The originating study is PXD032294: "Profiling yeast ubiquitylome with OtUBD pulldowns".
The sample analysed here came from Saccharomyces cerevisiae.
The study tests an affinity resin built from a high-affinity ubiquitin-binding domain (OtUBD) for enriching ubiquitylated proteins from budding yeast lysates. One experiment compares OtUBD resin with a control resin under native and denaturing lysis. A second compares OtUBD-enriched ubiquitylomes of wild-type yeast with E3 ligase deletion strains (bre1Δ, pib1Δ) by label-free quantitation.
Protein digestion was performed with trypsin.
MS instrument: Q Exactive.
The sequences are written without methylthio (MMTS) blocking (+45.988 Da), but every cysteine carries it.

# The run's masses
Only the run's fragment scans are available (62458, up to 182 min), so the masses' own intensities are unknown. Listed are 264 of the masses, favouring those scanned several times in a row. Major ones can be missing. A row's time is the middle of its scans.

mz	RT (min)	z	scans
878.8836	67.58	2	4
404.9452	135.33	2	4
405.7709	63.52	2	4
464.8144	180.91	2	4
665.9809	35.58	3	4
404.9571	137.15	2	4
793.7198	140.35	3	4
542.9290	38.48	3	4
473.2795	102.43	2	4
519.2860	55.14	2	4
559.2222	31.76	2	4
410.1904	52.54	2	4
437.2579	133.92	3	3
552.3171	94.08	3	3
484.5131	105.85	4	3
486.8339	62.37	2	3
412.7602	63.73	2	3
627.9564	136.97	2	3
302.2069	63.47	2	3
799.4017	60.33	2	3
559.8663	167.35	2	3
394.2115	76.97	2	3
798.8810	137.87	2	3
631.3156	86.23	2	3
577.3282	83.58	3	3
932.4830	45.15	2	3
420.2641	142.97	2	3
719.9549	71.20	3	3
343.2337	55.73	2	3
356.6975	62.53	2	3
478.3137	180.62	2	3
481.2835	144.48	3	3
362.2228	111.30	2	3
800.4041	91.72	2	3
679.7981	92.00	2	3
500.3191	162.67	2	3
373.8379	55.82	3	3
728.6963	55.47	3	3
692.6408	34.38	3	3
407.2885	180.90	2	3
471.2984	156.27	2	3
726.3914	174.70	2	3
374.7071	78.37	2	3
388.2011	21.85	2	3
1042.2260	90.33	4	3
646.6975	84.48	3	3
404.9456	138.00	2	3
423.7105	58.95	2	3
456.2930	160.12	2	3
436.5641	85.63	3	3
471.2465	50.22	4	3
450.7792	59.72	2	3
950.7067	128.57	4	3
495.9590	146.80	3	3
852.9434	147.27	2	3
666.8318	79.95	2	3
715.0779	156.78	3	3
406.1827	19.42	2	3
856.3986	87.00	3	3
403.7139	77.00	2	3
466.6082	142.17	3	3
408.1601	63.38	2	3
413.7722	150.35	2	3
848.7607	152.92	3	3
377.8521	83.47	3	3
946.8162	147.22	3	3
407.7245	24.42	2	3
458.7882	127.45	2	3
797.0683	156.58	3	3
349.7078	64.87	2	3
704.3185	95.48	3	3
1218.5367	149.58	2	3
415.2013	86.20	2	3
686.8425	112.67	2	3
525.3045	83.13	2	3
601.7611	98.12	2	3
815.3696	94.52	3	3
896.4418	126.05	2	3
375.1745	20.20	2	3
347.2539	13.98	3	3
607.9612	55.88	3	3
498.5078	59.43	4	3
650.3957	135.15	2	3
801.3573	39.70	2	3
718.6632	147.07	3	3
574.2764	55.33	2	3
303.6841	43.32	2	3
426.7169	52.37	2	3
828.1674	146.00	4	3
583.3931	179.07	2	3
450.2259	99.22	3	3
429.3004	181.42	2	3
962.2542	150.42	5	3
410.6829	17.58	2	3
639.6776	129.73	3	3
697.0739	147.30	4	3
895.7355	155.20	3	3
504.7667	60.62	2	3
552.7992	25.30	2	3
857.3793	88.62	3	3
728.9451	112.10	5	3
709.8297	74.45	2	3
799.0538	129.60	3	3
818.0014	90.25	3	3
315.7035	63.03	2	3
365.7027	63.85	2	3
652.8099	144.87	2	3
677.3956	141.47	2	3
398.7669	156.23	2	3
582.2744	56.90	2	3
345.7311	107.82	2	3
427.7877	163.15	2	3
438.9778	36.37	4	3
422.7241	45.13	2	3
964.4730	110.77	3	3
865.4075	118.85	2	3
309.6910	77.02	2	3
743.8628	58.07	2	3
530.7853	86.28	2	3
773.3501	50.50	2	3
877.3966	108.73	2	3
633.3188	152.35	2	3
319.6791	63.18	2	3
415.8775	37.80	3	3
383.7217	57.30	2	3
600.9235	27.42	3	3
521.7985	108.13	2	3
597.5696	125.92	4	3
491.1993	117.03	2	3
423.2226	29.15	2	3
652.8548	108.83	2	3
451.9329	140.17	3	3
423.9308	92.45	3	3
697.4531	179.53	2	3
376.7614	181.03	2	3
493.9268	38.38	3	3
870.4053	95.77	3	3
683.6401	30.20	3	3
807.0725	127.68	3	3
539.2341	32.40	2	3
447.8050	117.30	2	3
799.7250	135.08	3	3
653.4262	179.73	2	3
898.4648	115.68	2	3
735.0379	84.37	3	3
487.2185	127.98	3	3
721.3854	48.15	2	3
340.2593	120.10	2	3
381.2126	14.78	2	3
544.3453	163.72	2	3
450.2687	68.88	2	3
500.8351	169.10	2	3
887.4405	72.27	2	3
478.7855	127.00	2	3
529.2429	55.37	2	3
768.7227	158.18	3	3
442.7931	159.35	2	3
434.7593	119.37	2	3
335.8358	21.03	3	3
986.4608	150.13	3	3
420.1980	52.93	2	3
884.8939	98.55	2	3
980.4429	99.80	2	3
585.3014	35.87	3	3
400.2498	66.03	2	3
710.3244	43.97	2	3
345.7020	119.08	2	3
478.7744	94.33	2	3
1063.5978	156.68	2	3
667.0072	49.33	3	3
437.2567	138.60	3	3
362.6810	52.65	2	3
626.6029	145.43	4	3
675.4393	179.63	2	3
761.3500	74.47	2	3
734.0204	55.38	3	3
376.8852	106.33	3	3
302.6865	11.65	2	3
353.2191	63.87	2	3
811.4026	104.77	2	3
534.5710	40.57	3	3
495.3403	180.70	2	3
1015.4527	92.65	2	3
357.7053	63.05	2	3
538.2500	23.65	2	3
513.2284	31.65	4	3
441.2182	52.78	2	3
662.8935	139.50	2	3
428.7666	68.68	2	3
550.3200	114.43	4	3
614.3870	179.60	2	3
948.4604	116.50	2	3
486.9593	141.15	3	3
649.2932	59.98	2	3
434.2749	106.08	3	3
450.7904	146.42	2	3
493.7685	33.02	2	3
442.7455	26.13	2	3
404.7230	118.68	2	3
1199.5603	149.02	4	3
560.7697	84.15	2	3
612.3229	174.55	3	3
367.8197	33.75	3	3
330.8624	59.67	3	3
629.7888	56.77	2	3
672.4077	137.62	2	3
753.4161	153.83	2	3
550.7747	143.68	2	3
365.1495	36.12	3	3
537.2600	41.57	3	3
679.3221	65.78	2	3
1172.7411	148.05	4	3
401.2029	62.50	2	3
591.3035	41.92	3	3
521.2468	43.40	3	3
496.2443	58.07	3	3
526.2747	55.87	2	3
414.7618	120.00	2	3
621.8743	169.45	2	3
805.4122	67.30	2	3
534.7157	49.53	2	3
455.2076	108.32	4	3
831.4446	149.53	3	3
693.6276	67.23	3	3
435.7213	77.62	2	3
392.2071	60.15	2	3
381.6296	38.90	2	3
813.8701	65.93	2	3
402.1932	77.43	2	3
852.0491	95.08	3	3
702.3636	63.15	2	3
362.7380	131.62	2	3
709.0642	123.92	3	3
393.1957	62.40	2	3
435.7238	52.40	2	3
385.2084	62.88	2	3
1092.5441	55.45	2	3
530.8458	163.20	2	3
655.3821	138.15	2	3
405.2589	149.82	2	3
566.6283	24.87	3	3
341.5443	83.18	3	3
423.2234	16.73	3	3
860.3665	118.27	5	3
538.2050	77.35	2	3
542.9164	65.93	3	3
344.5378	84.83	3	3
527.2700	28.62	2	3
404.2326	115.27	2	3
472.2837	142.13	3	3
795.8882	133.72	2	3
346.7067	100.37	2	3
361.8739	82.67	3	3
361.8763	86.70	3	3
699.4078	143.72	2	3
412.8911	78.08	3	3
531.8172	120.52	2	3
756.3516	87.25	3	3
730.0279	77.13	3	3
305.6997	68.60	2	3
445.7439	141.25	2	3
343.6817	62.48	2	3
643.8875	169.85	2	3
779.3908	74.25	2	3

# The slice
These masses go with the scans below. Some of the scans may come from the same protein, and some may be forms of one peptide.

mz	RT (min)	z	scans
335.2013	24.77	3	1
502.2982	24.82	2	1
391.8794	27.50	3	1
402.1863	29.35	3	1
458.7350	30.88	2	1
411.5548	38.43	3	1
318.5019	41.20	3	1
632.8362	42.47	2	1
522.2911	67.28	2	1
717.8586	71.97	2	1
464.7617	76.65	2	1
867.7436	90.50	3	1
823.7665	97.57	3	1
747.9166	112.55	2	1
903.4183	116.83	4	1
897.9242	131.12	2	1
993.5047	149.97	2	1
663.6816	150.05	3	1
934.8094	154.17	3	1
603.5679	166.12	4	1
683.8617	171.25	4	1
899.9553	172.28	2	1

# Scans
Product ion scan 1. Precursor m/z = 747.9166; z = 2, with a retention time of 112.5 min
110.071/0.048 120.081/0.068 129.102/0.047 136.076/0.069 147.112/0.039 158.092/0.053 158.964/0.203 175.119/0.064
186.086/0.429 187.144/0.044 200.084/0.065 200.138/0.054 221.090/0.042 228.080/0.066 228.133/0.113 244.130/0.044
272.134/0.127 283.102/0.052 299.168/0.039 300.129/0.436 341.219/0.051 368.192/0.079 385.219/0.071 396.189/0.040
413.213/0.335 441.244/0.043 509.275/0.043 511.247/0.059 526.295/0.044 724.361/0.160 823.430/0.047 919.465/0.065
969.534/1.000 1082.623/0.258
Peak identities: y(1)-H2O = 129.102 | y(1) = 147.112 | a(2) = 158.092 | b(2) = 186.086 | int(NI-CO) = 200.138 | int(NI) = 228.133 | a(3) = 272.134 | b(3)-NH3 = 283.102 | int(ANI) = 299.168 | b(3) = 300.129 | int(NIL) = 341.219 | a(4) = 385.219 | b(4)-NH3 = 396.189 | b(4) = 413.213 | int(VQNV) = 441.244 | b(5)-NH3 = 509.275 | int(PADVQ) = 511.247 | b(5) = 526.295 | y(9) = 969.534 | y(10) = 1082.623
Ranked matches: {"NANILPADVQNVVK": "highly likely"}

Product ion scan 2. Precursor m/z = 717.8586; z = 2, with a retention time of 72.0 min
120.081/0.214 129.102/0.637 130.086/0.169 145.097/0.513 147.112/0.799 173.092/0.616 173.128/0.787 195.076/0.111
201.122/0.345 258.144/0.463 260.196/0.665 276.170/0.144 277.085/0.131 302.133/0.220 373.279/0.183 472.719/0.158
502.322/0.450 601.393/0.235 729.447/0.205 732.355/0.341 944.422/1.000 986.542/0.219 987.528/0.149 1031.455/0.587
Peak identities: y(1)-H2O = 129.102 | y(1)-NH3 = 130.086 | a(2) = 145.097 | y(1) = 147.112 | b(2) = 173.092 | y(2) = 260.196 | int(EM[Oxidation]) = 277.085 | b(3) = 302.133 | y(3) = 373.279 | y(4) = 502.322 | y(5) = 601.393 | y(6) = 729.447 | y(8) = 986.542
Ranked matches: {"TAEM[Oxidation]EQQVEILK": "almost certain"}

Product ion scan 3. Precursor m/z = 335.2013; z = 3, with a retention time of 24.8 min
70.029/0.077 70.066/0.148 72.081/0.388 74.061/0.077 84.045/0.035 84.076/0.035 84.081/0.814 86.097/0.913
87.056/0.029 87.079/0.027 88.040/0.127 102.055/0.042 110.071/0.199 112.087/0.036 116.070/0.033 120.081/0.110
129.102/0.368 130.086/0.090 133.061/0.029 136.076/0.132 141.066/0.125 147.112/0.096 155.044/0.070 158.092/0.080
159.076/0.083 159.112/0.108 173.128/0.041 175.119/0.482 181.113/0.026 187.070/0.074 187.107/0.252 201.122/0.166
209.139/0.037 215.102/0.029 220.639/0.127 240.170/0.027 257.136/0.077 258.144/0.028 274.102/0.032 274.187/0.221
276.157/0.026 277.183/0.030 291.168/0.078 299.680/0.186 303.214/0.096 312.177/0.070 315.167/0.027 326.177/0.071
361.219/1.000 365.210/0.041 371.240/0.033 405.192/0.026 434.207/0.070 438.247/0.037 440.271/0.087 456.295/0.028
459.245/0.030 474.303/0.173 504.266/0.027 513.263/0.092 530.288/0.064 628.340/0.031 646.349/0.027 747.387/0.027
Peak identities: imm(V) = 72.081 | imm(T) = 74.061 | imm(K-NH3) = 84.081 | imm(L/I) = 86.097 | imm(D) = 88.040 | imm(R-NH3) = 112.087 | b(2)^2 = 129.102 | int(TG-H2O) = 141.066 | y(1)-NH3 = 158.092 | int(TG) = 159.076 | int(SV-CO) = 159.112 | int(LS-CO) = 173.128 | y(1) = 175.119 | y(3)^2 = 181.113 | int(SV) = 187.107 | int(LS) = 201.122 | b(2)-NH3 = 240.170 | b(5)-NH3^2 = 257.136 | int(TGD) = 274.102 | y(2) = 274.187 | y(6)-NH3^2 = 315.167 | y(3) = 361.219 | y(8)^2 = 438.247 | y(4)-H2O = 456.295 | y(4) = 474.303 | b(5)-NH3 = 513.263 | b(5) = 530.288 | y(6)-H2O = 628.340 | y(6) = 646.349 | y(7) = 747.387
Ranked matches: {"KKTGDLSVR": "almost certain"}

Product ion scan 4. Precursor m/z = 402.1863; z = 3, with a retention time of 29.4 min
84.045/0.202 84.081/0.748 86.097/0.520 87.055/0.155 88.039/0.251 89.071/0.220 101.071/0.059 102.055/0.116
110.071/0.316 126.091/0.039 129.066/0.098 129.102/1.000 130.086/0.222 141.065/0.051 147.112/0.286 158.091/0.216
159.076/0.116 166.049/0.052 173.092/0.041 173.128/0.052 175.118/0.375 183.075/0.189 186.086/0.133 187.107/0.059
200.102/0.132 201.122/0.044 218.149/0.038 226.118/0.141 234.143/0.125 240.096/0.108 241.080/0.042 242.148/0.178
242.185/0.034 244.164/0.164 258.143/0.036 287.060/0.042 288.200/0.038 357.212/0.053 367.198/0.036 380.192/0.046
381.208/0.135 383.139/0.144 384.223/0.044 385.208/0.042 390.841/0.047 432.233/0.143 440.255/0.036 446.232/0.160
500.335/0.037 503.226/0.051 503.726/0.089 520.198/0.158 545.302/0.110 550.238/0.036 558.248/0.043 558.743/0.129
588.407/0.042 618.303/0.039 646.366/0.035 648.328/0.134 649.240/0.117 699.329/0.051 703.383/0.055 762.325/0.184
Peak identities: imm(E-H2O) = 84.045 | imm(K-NH3) = 84.081 | imm(L/I) = 86.097 | imm(D) = 88.039 | imm(Q) = 101.071 | imm(E) = 102.055 | imm(H) = 110.071 | y(1)-H2O = 129.102 | y(1)-NH3 = 130.086 | y(1) = 147.112 | b(2)-NH3 = 183.075 | b(2) = 200.102 | y(2) = 234.143 | int(DKL) = 357.212 | int(LEH) = 380.192 | y(3) = 383.139 | y(8)^2 = 503.226 | y(4) = 520.198 | y(9)-H2O^2 = 558.248 | y(9)-NH3^2 = 558.743 | y(5) = 649.240 | y(6) = 762.325
Ranked matches: {"AQDKLEHCSK": "almost certain"}

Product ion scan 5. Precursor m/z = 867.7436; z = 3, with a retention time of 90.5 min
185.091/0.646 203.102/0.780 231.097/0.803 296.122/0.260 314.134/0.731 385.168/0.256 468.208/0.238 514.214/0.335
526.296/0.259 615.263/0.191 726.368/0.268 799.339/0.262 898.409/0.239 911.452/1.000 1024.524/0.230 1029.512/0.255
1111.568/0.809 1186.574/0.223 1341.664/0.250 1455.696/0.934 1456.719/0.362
Peak identities: int(PS) = 185.091 | a(2) = 203.102 | b(2) = 231.097 | int(EPS-H2O) = 296.122 | int(EPS) = 314.134 | int(PSEA) = 385.168 | int(PSEAE) = 514.214 | y(4) = 526.296 | b(6) = 615.263 | y(6) = 726.368 | y(8) = 911.452 | y(9) = 1024.524 | y(19)^2 = 1029.512 | y(10) = 1111.568 | y(12) = 1341.664 | y(13) = 1455.696
Ranked matches: {"TEPSEAETTTVNTESLGQAEHEIK": "highly likely"}

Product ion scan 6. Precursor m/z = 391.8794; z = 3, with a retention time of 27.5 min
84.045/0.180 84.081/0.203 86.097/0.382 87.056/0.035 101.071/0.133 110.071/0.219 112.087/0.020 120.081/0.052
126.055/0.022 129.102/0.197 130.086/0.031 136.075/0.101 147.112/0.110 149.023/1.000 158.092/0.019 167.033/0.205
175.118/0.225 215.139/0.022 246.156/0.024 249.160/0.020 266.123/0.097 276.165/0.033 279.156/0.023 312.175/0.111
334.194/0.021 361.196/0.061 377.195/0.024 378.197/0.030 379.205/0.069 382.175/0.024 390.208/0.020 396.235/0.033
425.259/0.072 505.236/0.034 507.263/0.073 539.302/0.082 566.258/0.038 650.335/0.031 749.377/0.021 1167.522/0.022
Peak identities: imm(Q-NH3) = 84.045 | imm(L/I) = 86.097 | imm(N) = 87.056 | imm(Q) = 101.071 | imm(H) = 110.071 | imm(R-NH3) = 112.087 | y(1)-NH3 = 158.092 | y(1) = 175.118 | b(2) = 266.123 | y(2) = 312.175 | b(3)-H2O = 361.196 | b(3) = 379.205 | y(3) = 425.259 | b(4) = 507.263 | y(4) = 539.302 | y(5)-NH3 = 650.335
Ranked matches: {"HQLQQNLHR": "almost certain"}

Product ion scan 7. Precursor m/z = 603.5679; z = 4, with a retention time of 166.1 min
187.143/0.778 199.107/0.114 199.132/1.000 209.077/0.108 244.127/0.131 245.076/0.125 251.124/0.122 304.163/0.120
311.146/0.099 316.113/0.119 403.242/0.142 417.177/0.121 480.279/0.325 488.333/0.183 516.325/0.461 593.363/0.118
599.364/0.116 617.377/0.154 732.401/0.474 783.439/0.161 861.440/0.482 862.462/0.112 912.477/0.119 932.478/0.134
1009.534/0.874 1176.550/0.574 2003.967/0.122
Peak identities: int(DE) = 245.076 | int(W[Trp->Kynurenin]L) = 304.163 | int(DEA) = 316.113 | b(3) = 403.242 | int(PEW[Trp->Kynurenin]) = 417.177 | y(4) = 480.279 | a(4) = 488.333 | b(4) = 516.325 | y(5) = 593.363 | b(5)-H2O = 599.364 | b(5) = 617.377 | b(6) = 732.401 | y(6) = 783.439 | b(7) = 861.440 | y(7) = 912.477 | b(8) = 932.478 | y(8) = 1009.534 | b(10) = 1176.550
Ranked matches: {"RVFITDEAEDLIPEW[Trp->Kynurenin]LSFVK": "highly likely"}

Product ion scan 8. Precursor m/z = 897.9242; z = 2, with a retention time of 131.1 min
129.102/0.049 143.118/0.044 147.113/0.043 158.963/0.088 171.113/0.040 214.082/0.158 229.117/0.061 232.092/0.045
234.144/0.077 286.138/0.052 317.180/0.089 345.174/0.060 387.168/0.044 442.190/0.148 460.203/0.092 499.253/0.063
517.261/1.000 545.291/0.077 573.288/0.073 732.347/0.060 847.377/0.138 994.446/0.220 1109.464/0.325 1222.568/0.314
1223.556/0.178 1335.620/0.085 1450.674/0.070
Peak identities: y(1)-H2O = 129.102 | int(GI-CO) = 143.118 | y(1) = 147.113 | int(GI) = 171.113 | b(3)-H2O = 214.082 | int(ID) = 229.117 | b(3) = 232.092 | y(2) = 234.144 | int(GID) = 286.138 | a(4) = 317.180 | b(4) = 345.174 | b(5)-H2O = 442.190 | b(5) = 460.203 | y(5)-H2O = 499.253 | y(5) = 517.261 | a(6) = 545.291 | b(6) = 573.288 | y(7) = 732.347 | y(8) = 847.377 | y(9) = 994.446 | y(10) = 1109.464 | y(11) = 1222.568 | y(12) = 1335.620 | y(13) = 1450.674
Ranked matches: {"SSGIDLLDFDSQPGESK": "almost certain"}

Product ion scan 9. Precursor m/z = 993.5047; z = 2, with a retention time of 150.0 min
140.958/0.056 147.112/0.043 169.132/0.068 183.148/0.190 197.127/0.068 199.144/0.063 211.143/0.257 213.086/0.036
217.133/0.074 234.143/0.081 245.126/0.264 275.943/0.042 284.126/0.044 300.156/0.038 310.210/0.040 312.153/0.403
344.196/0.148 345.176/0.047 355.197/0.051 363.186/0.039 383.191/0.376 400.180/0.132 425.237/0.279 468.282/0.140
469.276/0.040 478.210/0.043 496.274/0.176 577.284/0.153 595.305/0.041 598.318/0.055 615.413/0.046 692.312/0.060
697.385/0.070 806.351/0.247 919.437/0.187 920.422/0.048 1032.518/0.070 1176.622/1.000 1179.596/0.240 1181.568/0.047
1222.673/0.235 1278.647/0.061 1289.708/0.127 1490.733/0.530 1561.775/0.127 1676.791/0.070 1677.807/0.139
Peak identities: y(1) = 147.112 | int(PV-CO) = 169.132 | a(2) = 183.148 | int(PV) = 197.127 | b(2) = 211.143 | int(PD) = 213.086 | y(2) = 234.143 | b(3) = 310.210 | int(PVD) = 312.153 | y(3)-H2O = 345.176 | y(3) = 363.186 | int(PVDA) = 383.191 | b(4) = 425.237 | a(5) = 468.282 | y(4) = 478.210 | b(5) = 496.274 | y(5) = 577.284 | y(6) = 692.312 | y(7) = 806.351 | y(8) = 919.437 | y(9) = 1032.518 | y(10) = 1179.596 | y(11) = 1278.647 | y(13) = 1490.733 | y(14) = 1561.775 | y(15) = 1676.791 | y(15) iso1 = 1677.807
Ranked matches: {"LPVDAPDVFLINDVDESK": "almost certain"}

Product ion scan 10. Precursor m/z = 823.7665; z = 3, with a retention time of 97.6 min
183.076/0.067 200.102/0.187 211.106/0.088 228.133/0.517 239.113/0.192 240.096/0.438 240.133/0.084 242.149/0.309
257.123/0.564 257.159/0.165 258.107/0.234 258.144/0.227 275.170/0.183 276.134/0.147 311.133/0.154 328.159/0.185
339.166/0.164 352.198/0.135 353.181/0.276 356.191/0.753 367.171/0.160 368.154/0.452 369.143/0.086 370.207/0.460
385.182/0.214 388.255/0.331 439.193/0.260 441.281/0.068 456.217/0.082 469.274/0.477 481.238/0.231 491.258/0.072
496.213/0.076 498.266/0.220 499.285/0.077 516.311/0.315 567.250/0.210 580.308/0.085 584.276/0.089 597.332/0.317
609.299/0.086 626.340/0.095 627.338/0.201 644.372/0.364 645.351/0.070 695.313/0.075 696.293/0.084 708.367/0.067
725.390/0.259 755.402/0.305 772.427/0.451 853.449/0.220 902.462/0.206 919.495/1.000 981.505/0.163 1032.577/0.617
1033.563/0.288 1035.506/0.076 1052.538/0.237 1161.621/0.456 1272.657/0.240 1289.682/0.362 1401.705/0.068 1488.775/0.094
Peak identities: int(QA) = 200.102 | b(2)-NH3 = 211.106 | b(2) = 228.133 | int(QE-H2O) = 240.096 | int(QL) = 242.149 | int(QQ) = 257.123 | y(2)-H2O = 257.159 | int(QE) = 258.107 | y(2)-NH3 = 258.144 | y(2) = 275.170 | int(FQ) = 276.134 | int(QQA) = 328.159 | b(3)-NH3 = 339.166 | b(3) = 356.191 | int(QQL) = 370.207 | int(QQQ) = 385.182 | y(3) = 388.255 | a(4) = 441.281 | int(QQQA) = 456.217 | b(4) = 469.274 | int(QQLQ) = 498.266 | y(4)-NH3 = 499.285 | y(4) = 516.311 | b(5)-NH3 = 580.308 | b(5) = 597.332 | y(5)-NH3 = 627.338 | y(5) = 644.372 | b(6)-NH3 = 708.367 | b(6) = 725.390 | y(6)-NH3 = 755.402 | y(6) = 772.427 | b(7) = 853.449 | y(7)-NH3 = 902.462 | y(7) = 919.495 | b(8) = 981.505 | y(8) = 1032.577 | b(9) = 1052.538 | y(9) = 1161.621 | y(10)-NH3 = 1272.657 | y(10) = 1289.682 | y(12) = 1488.775
Ranked matches: {"VQQLQQQQAQQELFQQQLQK": "almost certain"}

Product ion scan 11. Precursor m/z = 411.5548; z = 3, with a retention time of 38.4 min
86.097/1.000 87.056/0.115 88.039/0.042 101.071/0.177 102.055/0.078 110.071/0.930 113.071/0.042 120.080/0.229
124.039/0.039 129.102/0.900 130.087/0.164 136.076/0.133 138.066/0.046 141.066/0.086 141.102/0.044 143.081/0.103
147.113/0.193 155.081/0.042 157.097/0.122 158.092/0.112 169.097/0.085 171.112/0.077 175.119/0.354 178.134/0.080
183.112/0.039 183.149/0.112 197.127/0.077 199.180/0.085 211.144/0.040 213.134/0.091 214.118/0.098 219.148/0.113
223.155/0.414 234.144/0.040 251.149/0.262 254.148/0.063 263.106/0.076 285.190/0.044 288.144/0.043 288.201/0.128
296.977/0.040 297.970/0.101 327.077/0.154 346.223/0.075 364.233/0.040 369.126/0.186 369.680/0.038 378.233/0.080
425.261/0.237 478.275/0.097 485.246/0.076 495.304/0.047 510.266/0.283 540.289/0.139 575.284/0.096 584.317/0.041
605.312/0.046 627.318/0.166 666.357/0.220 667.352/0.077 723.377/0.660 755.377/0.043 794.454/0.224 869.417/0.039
Peak identities: imm(L/I) = 86.097 | imm(N) = 87.056 | imm(D) = 88.039 | imm(Q) = 101.071 | imm(H) = 110.071 | y(1)-NH3 = 158.092 | y(1) = 175.119 | y(3)^2 = 213.134 | a(2) = 223.155 | b(2) = 251.149 | y(2) = 288.201 | b(3)-H2O = 346.223 | b(3) = 364.233 | y(6)-NH3^2 = 369.680 | y(3) = 425.261 | b(4) = 478.275 | y(4) = 540.289 | y(5) = 627.318 | y(6) = 755.377 | y(7) = 869.417
Ranked matches: {"HILNQSDHLR": "almost certain"}

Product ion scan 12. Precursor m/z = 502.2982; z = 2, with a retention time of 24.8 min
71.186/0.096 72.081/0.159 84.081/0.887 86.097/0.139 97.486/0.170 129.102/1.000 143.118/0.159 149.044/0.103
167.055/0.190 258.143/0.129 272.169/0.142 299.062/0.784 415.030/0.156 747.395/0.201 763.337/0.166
Peak identities: imm(V) = 72.081 | imm(K-NH3) = 84.081 | imm(L/I) = 86.097 | y(7) = 747.395
Ranked matches: {"KKTGDLSVR": "about even"}

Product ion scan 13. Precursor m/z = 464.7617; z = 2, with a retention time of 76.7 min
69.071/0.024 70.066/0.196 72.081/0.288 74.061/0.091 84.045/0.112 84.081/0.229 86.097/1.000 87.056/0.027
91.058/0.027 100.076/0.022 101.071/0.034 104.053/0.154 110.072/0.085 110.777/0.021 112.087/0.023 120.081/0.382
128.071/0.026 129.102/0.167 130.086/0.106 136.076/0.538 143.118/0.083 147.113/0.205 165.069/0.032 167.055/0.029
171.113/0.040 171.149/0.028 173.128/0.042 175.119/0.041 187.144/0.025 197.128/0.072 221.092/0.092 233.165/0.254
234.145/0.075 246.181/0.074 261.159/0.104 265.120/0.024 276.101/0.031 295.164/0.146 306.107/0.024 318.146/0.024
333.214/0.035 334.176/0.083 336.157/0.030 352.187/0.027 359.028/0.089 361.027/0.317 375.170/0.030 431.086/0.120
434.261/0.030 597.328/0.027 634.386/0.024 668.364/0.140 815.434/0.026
Peak identities: imm(V) = 72.081 | imm(T) = 74.061 | imm(K-NH3) = 84.081 | imm(L/I) = 86.097 | imm(F) = 120.081 | y(1)-H2O = 129.102 | y(1)-NH3 = 130.086 | imm(Y) = 136.076 | y(1) = 147.113 | a(2) = 233.165 | y(2) = 234.145 | b(2) = 261.159 | int(YT) = 265.120 | int(AYT-H2O) = 318.146 | y(3) = 333.214 | int(AYT) = 336.157 | y(4) = 434.261 | y(5) = 597.328 | y(6) = 668.364 | y(7) = 815.434
Ranked matches: {"LFAYTVSK": "almost certain"}

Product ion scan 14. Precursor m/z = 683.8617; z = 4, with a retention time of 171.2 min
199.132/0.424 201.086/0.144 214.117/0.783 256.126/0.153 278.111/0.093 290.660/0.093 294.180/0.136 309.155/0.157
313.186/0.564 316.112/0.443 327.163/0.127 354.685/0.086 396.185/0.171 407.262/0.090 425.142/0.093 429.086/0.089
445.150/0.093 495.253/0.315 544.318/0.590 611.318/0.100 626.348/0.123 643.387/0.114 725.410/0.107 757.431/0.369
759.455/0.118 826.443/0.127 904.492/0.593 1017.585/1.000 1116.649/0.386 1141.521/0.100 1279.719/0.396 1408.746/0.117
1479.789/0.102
Peak identities: int(AE) = 201.086 | b(2) = 214.117 | int(PAS) = 256.126 | y(2) = 294.180 | b(3) = 313.186 | int(AED) = 316.112 | int(PASA) = 327.163 | y(3) = 407.262 | y(4) = 544.318 | y(5) = 643.387 | y(6) = 757.431 | y(7) = 904.492 | y(8) = 1017.585 | y(9) = 1116.649 | y(10) = 1279.719 | y(11) = 1408.746 | y(12) = 1479.789
Ranked matches: {"NVVPASASVIAEDAEYVLFNVHLFK": "almost certain"}

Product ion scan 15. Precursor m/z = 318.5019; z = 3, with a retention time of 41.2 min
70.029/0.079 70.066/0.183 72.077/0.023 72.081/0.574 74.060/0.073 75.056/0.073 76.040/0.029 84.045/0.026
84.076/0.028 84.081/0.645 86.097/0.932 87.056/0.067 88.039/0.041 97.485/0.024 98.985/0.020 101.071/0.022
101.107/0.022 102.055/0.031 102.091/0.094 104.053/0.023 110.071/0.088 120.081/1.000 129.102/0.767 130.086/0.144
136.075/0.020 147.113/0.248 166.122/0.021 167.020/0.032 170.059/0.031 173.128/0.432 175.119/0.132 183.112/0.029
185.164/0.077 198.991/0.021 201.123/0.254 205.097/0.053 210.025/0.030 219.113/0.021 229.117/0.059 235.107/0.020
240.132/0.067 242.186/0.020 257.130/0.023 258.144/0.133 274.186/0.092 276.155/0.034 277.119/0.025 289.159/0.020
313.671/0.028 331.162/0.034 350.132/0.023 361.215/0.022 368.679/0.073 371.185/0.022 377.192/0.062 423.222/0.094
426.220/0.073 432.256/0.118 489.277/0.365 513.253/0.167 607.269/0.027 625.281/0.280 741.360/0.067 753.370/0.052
Peak identities: y(1)^2 = 74.060 | imm(E-H2O) = 84.045 | imm(K-NH3) = 84.081 | imm(L/I) = 86.097 | imm(D) = 88.039 | imm(K) = 101.107 | imm(E) = 102.055 | imm(F) = 120.081 | y(1)-H2O = 129.102 | y(1)-NH3 = 130.086 | y(1) = 147.113 | a(2) = 173.128 | b(2)-H2O = 183.112 | b(2) = 201.123 | int(LK) = 242.186 | y(2)-H2O = 258.144 | y(2) = 276.155 | int(FE) = 277.119 | b(6)-NH3^2 = 331.162 | int(SDF) = 350.132 | y(6)-NH3^2 = 368.679 | y(6)^2 = 377.192 | y(3) = 423.222 | y(5)-H2O = 607.269 | y(5) = 625.281 | y(6) = 753.370
Ranked matches: {"SLKSDFEK": "almost certain"}

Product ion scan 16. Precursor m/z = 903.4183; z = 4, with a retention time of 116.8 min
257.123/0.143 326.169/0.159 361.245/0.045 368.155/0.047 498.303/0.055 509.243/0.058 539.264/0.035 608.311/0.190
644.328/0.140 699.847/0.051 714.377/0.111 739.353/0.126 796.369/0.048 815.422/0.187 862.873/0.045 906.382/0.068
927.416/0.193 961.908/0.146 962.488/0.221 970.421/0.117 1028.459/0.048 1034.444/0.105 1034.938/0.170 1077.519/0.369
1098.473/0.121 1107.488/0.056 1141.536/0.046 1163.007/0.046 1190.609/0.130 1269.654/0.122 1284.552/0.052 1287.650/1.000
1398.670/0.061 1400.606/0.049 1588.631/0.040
Peak identities: int(QQ) = 257.123 | int(PLD) = 326.169 | y(3) = 361.245 | int(EHT) = 368.155 | y(4) = 498.303 | b(5) = 509.243 | y(9)^2 = 539.264 | b(6) = 608.311 | y(11)^2 = 644.328 | y(12)-NH3^2 = 699.847 | y(6) = 714.377 | b(7) = 739.353 | b(8) = 796.369 | y(7) = 815.422 | b(16)^2 = 862.873 | b(17)^2 = 906.382 | b(9) = 927.416 | b(18)-NH3^2 = 961.908 | y(8) = 962.488 | b(18)^2 = 970.421 | b(19)^2 = 1034.444 | b(19)^2 iso1 = 1034.938 | y(9) = 1077.519 | b(20)^2 = 1098.473 | y(10) = 1190.609 | y(11)-H2O = 1269.654 | b(12) = 1284.552 | y(11) = 1287.650 | y(12)-NH3 = 1398.670
Ranked matches: {"SLGNHVMGMIEDDHSTSQQQQPLDFTSEHTLK": "almost certain"}

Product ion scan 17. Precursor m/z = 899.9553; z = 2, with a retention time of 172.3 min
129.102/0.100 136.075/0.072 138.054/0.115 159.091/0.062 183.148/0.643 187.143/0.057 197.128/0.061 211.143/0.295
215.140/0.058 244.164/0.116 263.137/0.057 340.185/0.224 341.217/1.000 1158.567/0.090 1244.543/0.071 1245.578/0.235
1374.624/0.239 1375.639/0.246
Peak identities: y(1)-H2O = 129.102 | int(PI-CO) = 183.148 | a(2) = 187.143 | b(2)-H2O = 197.128 | int(PI) = 211.143 | b(2) = 215.140 | y(2) = 244.164 | int(PIE) = 340.185 | y(3) = 341.217 | y(9) = 1158.567 | y(10) = 1245.578 | y(11) = 1374.624 | y(11) iso1 = 1375.639
Ranked matches: {"ITPIESFFNFFDPPK": "highly likely"}

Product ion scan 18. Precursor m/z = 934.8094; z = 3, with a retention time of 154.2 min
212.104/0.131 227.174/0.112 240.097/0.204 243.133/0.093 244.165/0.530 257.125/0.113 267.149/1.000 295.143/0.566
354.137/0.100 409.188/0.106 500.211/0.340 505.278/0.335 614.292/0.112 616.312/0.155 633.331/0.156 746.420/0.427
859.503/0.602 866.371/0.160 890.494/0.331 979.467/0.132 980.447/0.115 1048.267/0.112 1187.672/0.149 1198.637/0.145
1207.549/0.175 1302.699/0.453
Peak identities: int(NP) = 212.104 | int(LI) = 227.174 | y(2) = 244.165 | a(2) = 267.149 | b(2) = 295.143 | b(3) = 409.188 | y(4) = 505.278 | y(5)-NH3 = 616.312 | y(5) = 633.331 | y(6) = 746.420 | y(7) = 859.503 | y(10) = 1187.672 | y(11) = 1302.699
Ranked matches: {"FFNPSSTHNNQLIDTNILLQNFPK": "highly likely"}

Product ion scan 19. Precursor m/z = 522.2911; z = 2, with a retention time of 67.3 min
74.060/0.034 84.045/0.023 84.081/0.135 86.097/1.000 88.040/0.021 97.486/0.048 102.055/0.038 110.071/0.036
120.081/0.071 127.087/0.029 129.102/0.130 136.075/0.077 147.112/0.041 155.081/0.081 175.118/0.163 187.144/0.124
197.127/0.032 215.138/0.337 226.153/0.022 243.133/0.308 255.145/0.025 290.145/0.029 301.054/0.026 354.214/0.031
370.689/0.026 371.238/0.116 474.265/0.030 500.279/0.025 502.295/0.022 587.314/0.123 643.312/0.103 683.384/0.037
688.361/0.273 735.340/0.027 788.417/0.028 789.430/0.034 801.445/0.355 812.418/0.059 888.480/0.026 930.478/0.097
Peak identities: imm(T) = 74.060 | imm(E-H2O) = 84.045 | imm(L/I) = 86.097 | imm(E) = 102.055 | y(1) = 175.118 | int(PV) = 197.127 | a(2) = 215.138 | b(2) = 243.133 | y(3)-NH3 = 354.214 | y(3) = 371.238 | y(4) = 500.279 | y(5) = 587.314 | y(6) = 688.361 | y(7) = 801.445 | y(8) = 930.478
Ranked matches: {"IELTSEPVR": "almost certain"}

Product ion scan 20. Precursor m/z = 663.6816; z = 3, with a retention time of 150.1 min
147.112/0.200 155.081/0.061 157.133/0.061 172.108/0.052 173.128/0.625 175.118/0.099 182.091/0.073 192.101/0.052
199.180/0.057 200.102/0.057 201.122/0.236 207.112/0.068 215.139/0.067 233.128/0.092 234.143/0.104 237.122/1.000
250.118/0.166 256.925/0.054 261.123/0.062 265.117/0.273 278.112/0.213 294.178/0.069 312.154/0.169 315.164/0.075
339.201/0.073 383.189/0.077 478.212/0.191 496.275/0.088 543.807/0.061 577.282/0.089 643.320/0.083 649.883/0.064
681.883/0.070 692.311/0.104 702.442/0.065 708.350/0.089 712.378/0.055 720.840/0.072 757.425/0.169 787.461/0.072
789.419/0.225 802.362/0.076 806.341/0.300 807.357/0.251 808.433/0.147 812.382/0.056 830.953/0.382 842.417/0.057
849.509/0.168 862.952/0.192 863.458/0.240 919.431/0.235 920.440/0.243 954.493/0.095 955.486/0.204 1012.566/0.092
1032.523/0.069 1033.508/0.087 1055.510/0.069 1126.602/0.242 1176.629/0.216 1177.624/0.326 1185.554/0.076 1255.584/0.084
Peak identities: y(1) = 147.112 | y(2) = 234.143 | y(4) = 478.212 | b(5) = 496.275 | y(5) = 577.282 | y(6) = 692.311 | b(7) = 708.350 | b(8)-H2O = 789.419 | y(7) = 806.341 | y(8) = 919.431 | y(8) iso1 = 920.440 | b(9) = 954.493 | y(9) = 1032.523
Ranked matches: {"LPVDAPDVFLINDVDESK via the M+3 peak": "highly likely"}

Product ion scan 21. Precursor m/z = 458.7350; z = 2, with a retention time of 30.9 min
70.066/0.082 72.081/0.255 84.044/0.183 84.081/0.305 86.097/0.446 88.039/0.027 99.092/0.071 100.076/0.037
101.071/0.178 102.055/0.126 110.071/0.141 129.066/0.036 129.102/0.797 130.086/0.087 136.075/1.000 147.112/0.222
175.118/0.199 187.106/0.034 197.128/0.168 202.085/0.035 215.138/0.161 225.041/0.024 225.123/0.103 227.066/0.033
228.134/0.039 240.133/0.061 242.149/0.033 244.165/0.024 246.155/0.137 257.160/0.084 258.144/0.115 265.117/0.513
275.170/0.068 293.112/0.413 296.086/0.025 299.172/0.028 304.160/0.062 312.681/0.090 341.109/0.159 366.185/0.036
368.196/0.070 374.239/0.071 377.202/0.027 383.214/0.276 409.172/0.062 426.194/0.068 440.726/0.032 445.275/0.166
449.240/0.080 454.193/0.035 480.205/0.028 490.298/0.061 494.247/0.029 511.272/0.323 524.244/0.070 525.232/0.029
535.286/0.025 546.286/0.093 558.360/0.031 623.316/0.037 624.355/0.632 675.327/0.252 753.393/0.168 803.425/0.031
Peak identities: imm(E-H2O) = 84.044 | imm(L/I) = 86.097 | imm(Q) = 101.071 | imm(E) = 102.055 | imm(H) = 110.071 | imm(Y) = 136.075 | y(1) = 175.118 | int(LQ) = 242.149 | y(2) = 246.155 | a(2) = 265.117 | b(2) = 293.112 | y(5)^2 = 312.681 | y(3)-NH3 = 366.185 | y(6)-H2O^2 = 368.196 | y(6)^2 = 377.202 | y(3) = 383.214 | y(4)-NH3 = 494.247 | y(4) = 511.272 | y(5) = 624.355 | y(6) = 753.393
Ranked matches: {"YELQHAR": "almost certain"}

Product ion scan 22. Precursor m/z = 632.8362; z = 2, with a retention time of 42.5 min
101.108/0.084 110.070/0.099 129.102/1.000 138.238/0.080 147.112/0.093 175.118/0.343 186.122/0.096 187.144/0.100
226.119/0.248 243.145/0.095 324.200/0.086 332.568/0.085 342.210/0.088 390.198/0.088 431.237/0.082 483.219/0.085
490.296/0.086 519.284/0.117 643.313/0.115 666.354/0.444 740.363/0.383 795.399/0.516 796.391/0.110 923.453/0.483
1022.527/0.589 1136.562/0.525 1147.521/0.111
Peak identities: a(1) = 101.108 | y(1) = 175.118 | b(2)-NH3 = 226.119 | b(2) = 243.145 | b(3)-H2O = 324.200 | b(3) = 342.210 | y(5) = 519.284 | y(6) = 666.354 | y(7) = 795.399 | y(8) = 923.453 | y(9) = 1022.527 | y(10) = 1136.562
Ranked matches: {"KNVQEFTTAAR": "almost certain"}

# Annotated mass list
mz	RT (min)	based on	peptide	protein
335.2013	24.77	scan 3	KKTGDLSVR	VMA5
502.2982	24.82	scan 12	KKTGDLSVR (uncertain)	VMA5, if the peptide is right
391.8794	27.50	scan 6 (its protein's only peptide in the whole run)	HQLQQNLHR	TRK1 (rests on one peptide)
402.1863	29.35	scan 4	AQDKLEHCSK	SLA2
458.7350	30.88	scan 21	YELQHAR	SLA2
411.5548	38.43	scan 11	HILNQSDHLR	GGA1
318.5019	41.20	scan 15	SLKSDFEK	VMA5
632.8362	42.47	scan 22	KNVQEFTTAAR	VMA5
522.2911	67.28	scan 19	IELTSEPVR	GGA1
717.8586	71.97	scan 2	TAEM[Oxidation]EQQVEILK	SLA2
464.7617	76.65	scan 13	LFAYTVSK	RRP9
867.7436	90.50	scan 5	TEPSEAETTTVNTESLGQAEHEIK	SMI1
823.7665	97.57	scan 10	VQQLQQQQAQQELFQQQLQK	SLA2
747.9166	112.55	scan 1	NANILPADVQNVVK	GEP7
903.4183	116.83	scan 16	SLGNHVMGMIEDDHSTSQQQQPLDFTSEHTLK	SLA2
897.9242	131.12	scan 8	SSGIDLLDFDSQPGESK	GGA1
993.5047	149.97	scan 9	LPVDAPDVFLINDVDESK	SLA2
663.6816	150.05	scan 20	LPVDAPDVFLINDVDESK via the M+3 peak	SLA2
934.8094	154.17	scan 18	FFNPSSTHNNQLIDTNILLQNFPK	GEP7
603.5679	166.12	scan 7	RVFITDEAEDLIPEW[Trp->Kynurenin]LSFVK	HSC82 (or a close relative)
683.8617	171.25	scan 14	NVVPASASVIAEDAEYVLFNVHLFK	VMA5
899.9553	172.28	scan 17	ITPIESFFNFFDPPK	NAP1

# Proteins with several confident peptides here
- Scans 1 and 18: 2 peptides of Genetic interactor of prohibitin 7, mitochondrial (GEP7, P53171). These scans cover residues 119-142 and 219-232 of its 287 residues.
- Scans 2, 4, 9, 10, 16, 20 and 21: 6 peptides of Protein SLA2 (SLA2, P33338). These scans cover residues 228-234, 257-274, 379-398, 882-891 and 899-942 of its 968 residues.
- Scans 3, 14, 15 and 22: 4 peptides of V-type proton ATPase subunit C (VMA5, P31412). These scans cover residues 165-173, 201-208 and 216-251 of its 392 residues. Scan 12 may belong here too.
- Scans 8, 11 and 19: 3 peptides of ADP-ribosylation factor-binding protein GGA1 (GGA1, Q06336). These scans cover residues 5-13, 396-412 and 445-454 of its 557 residues.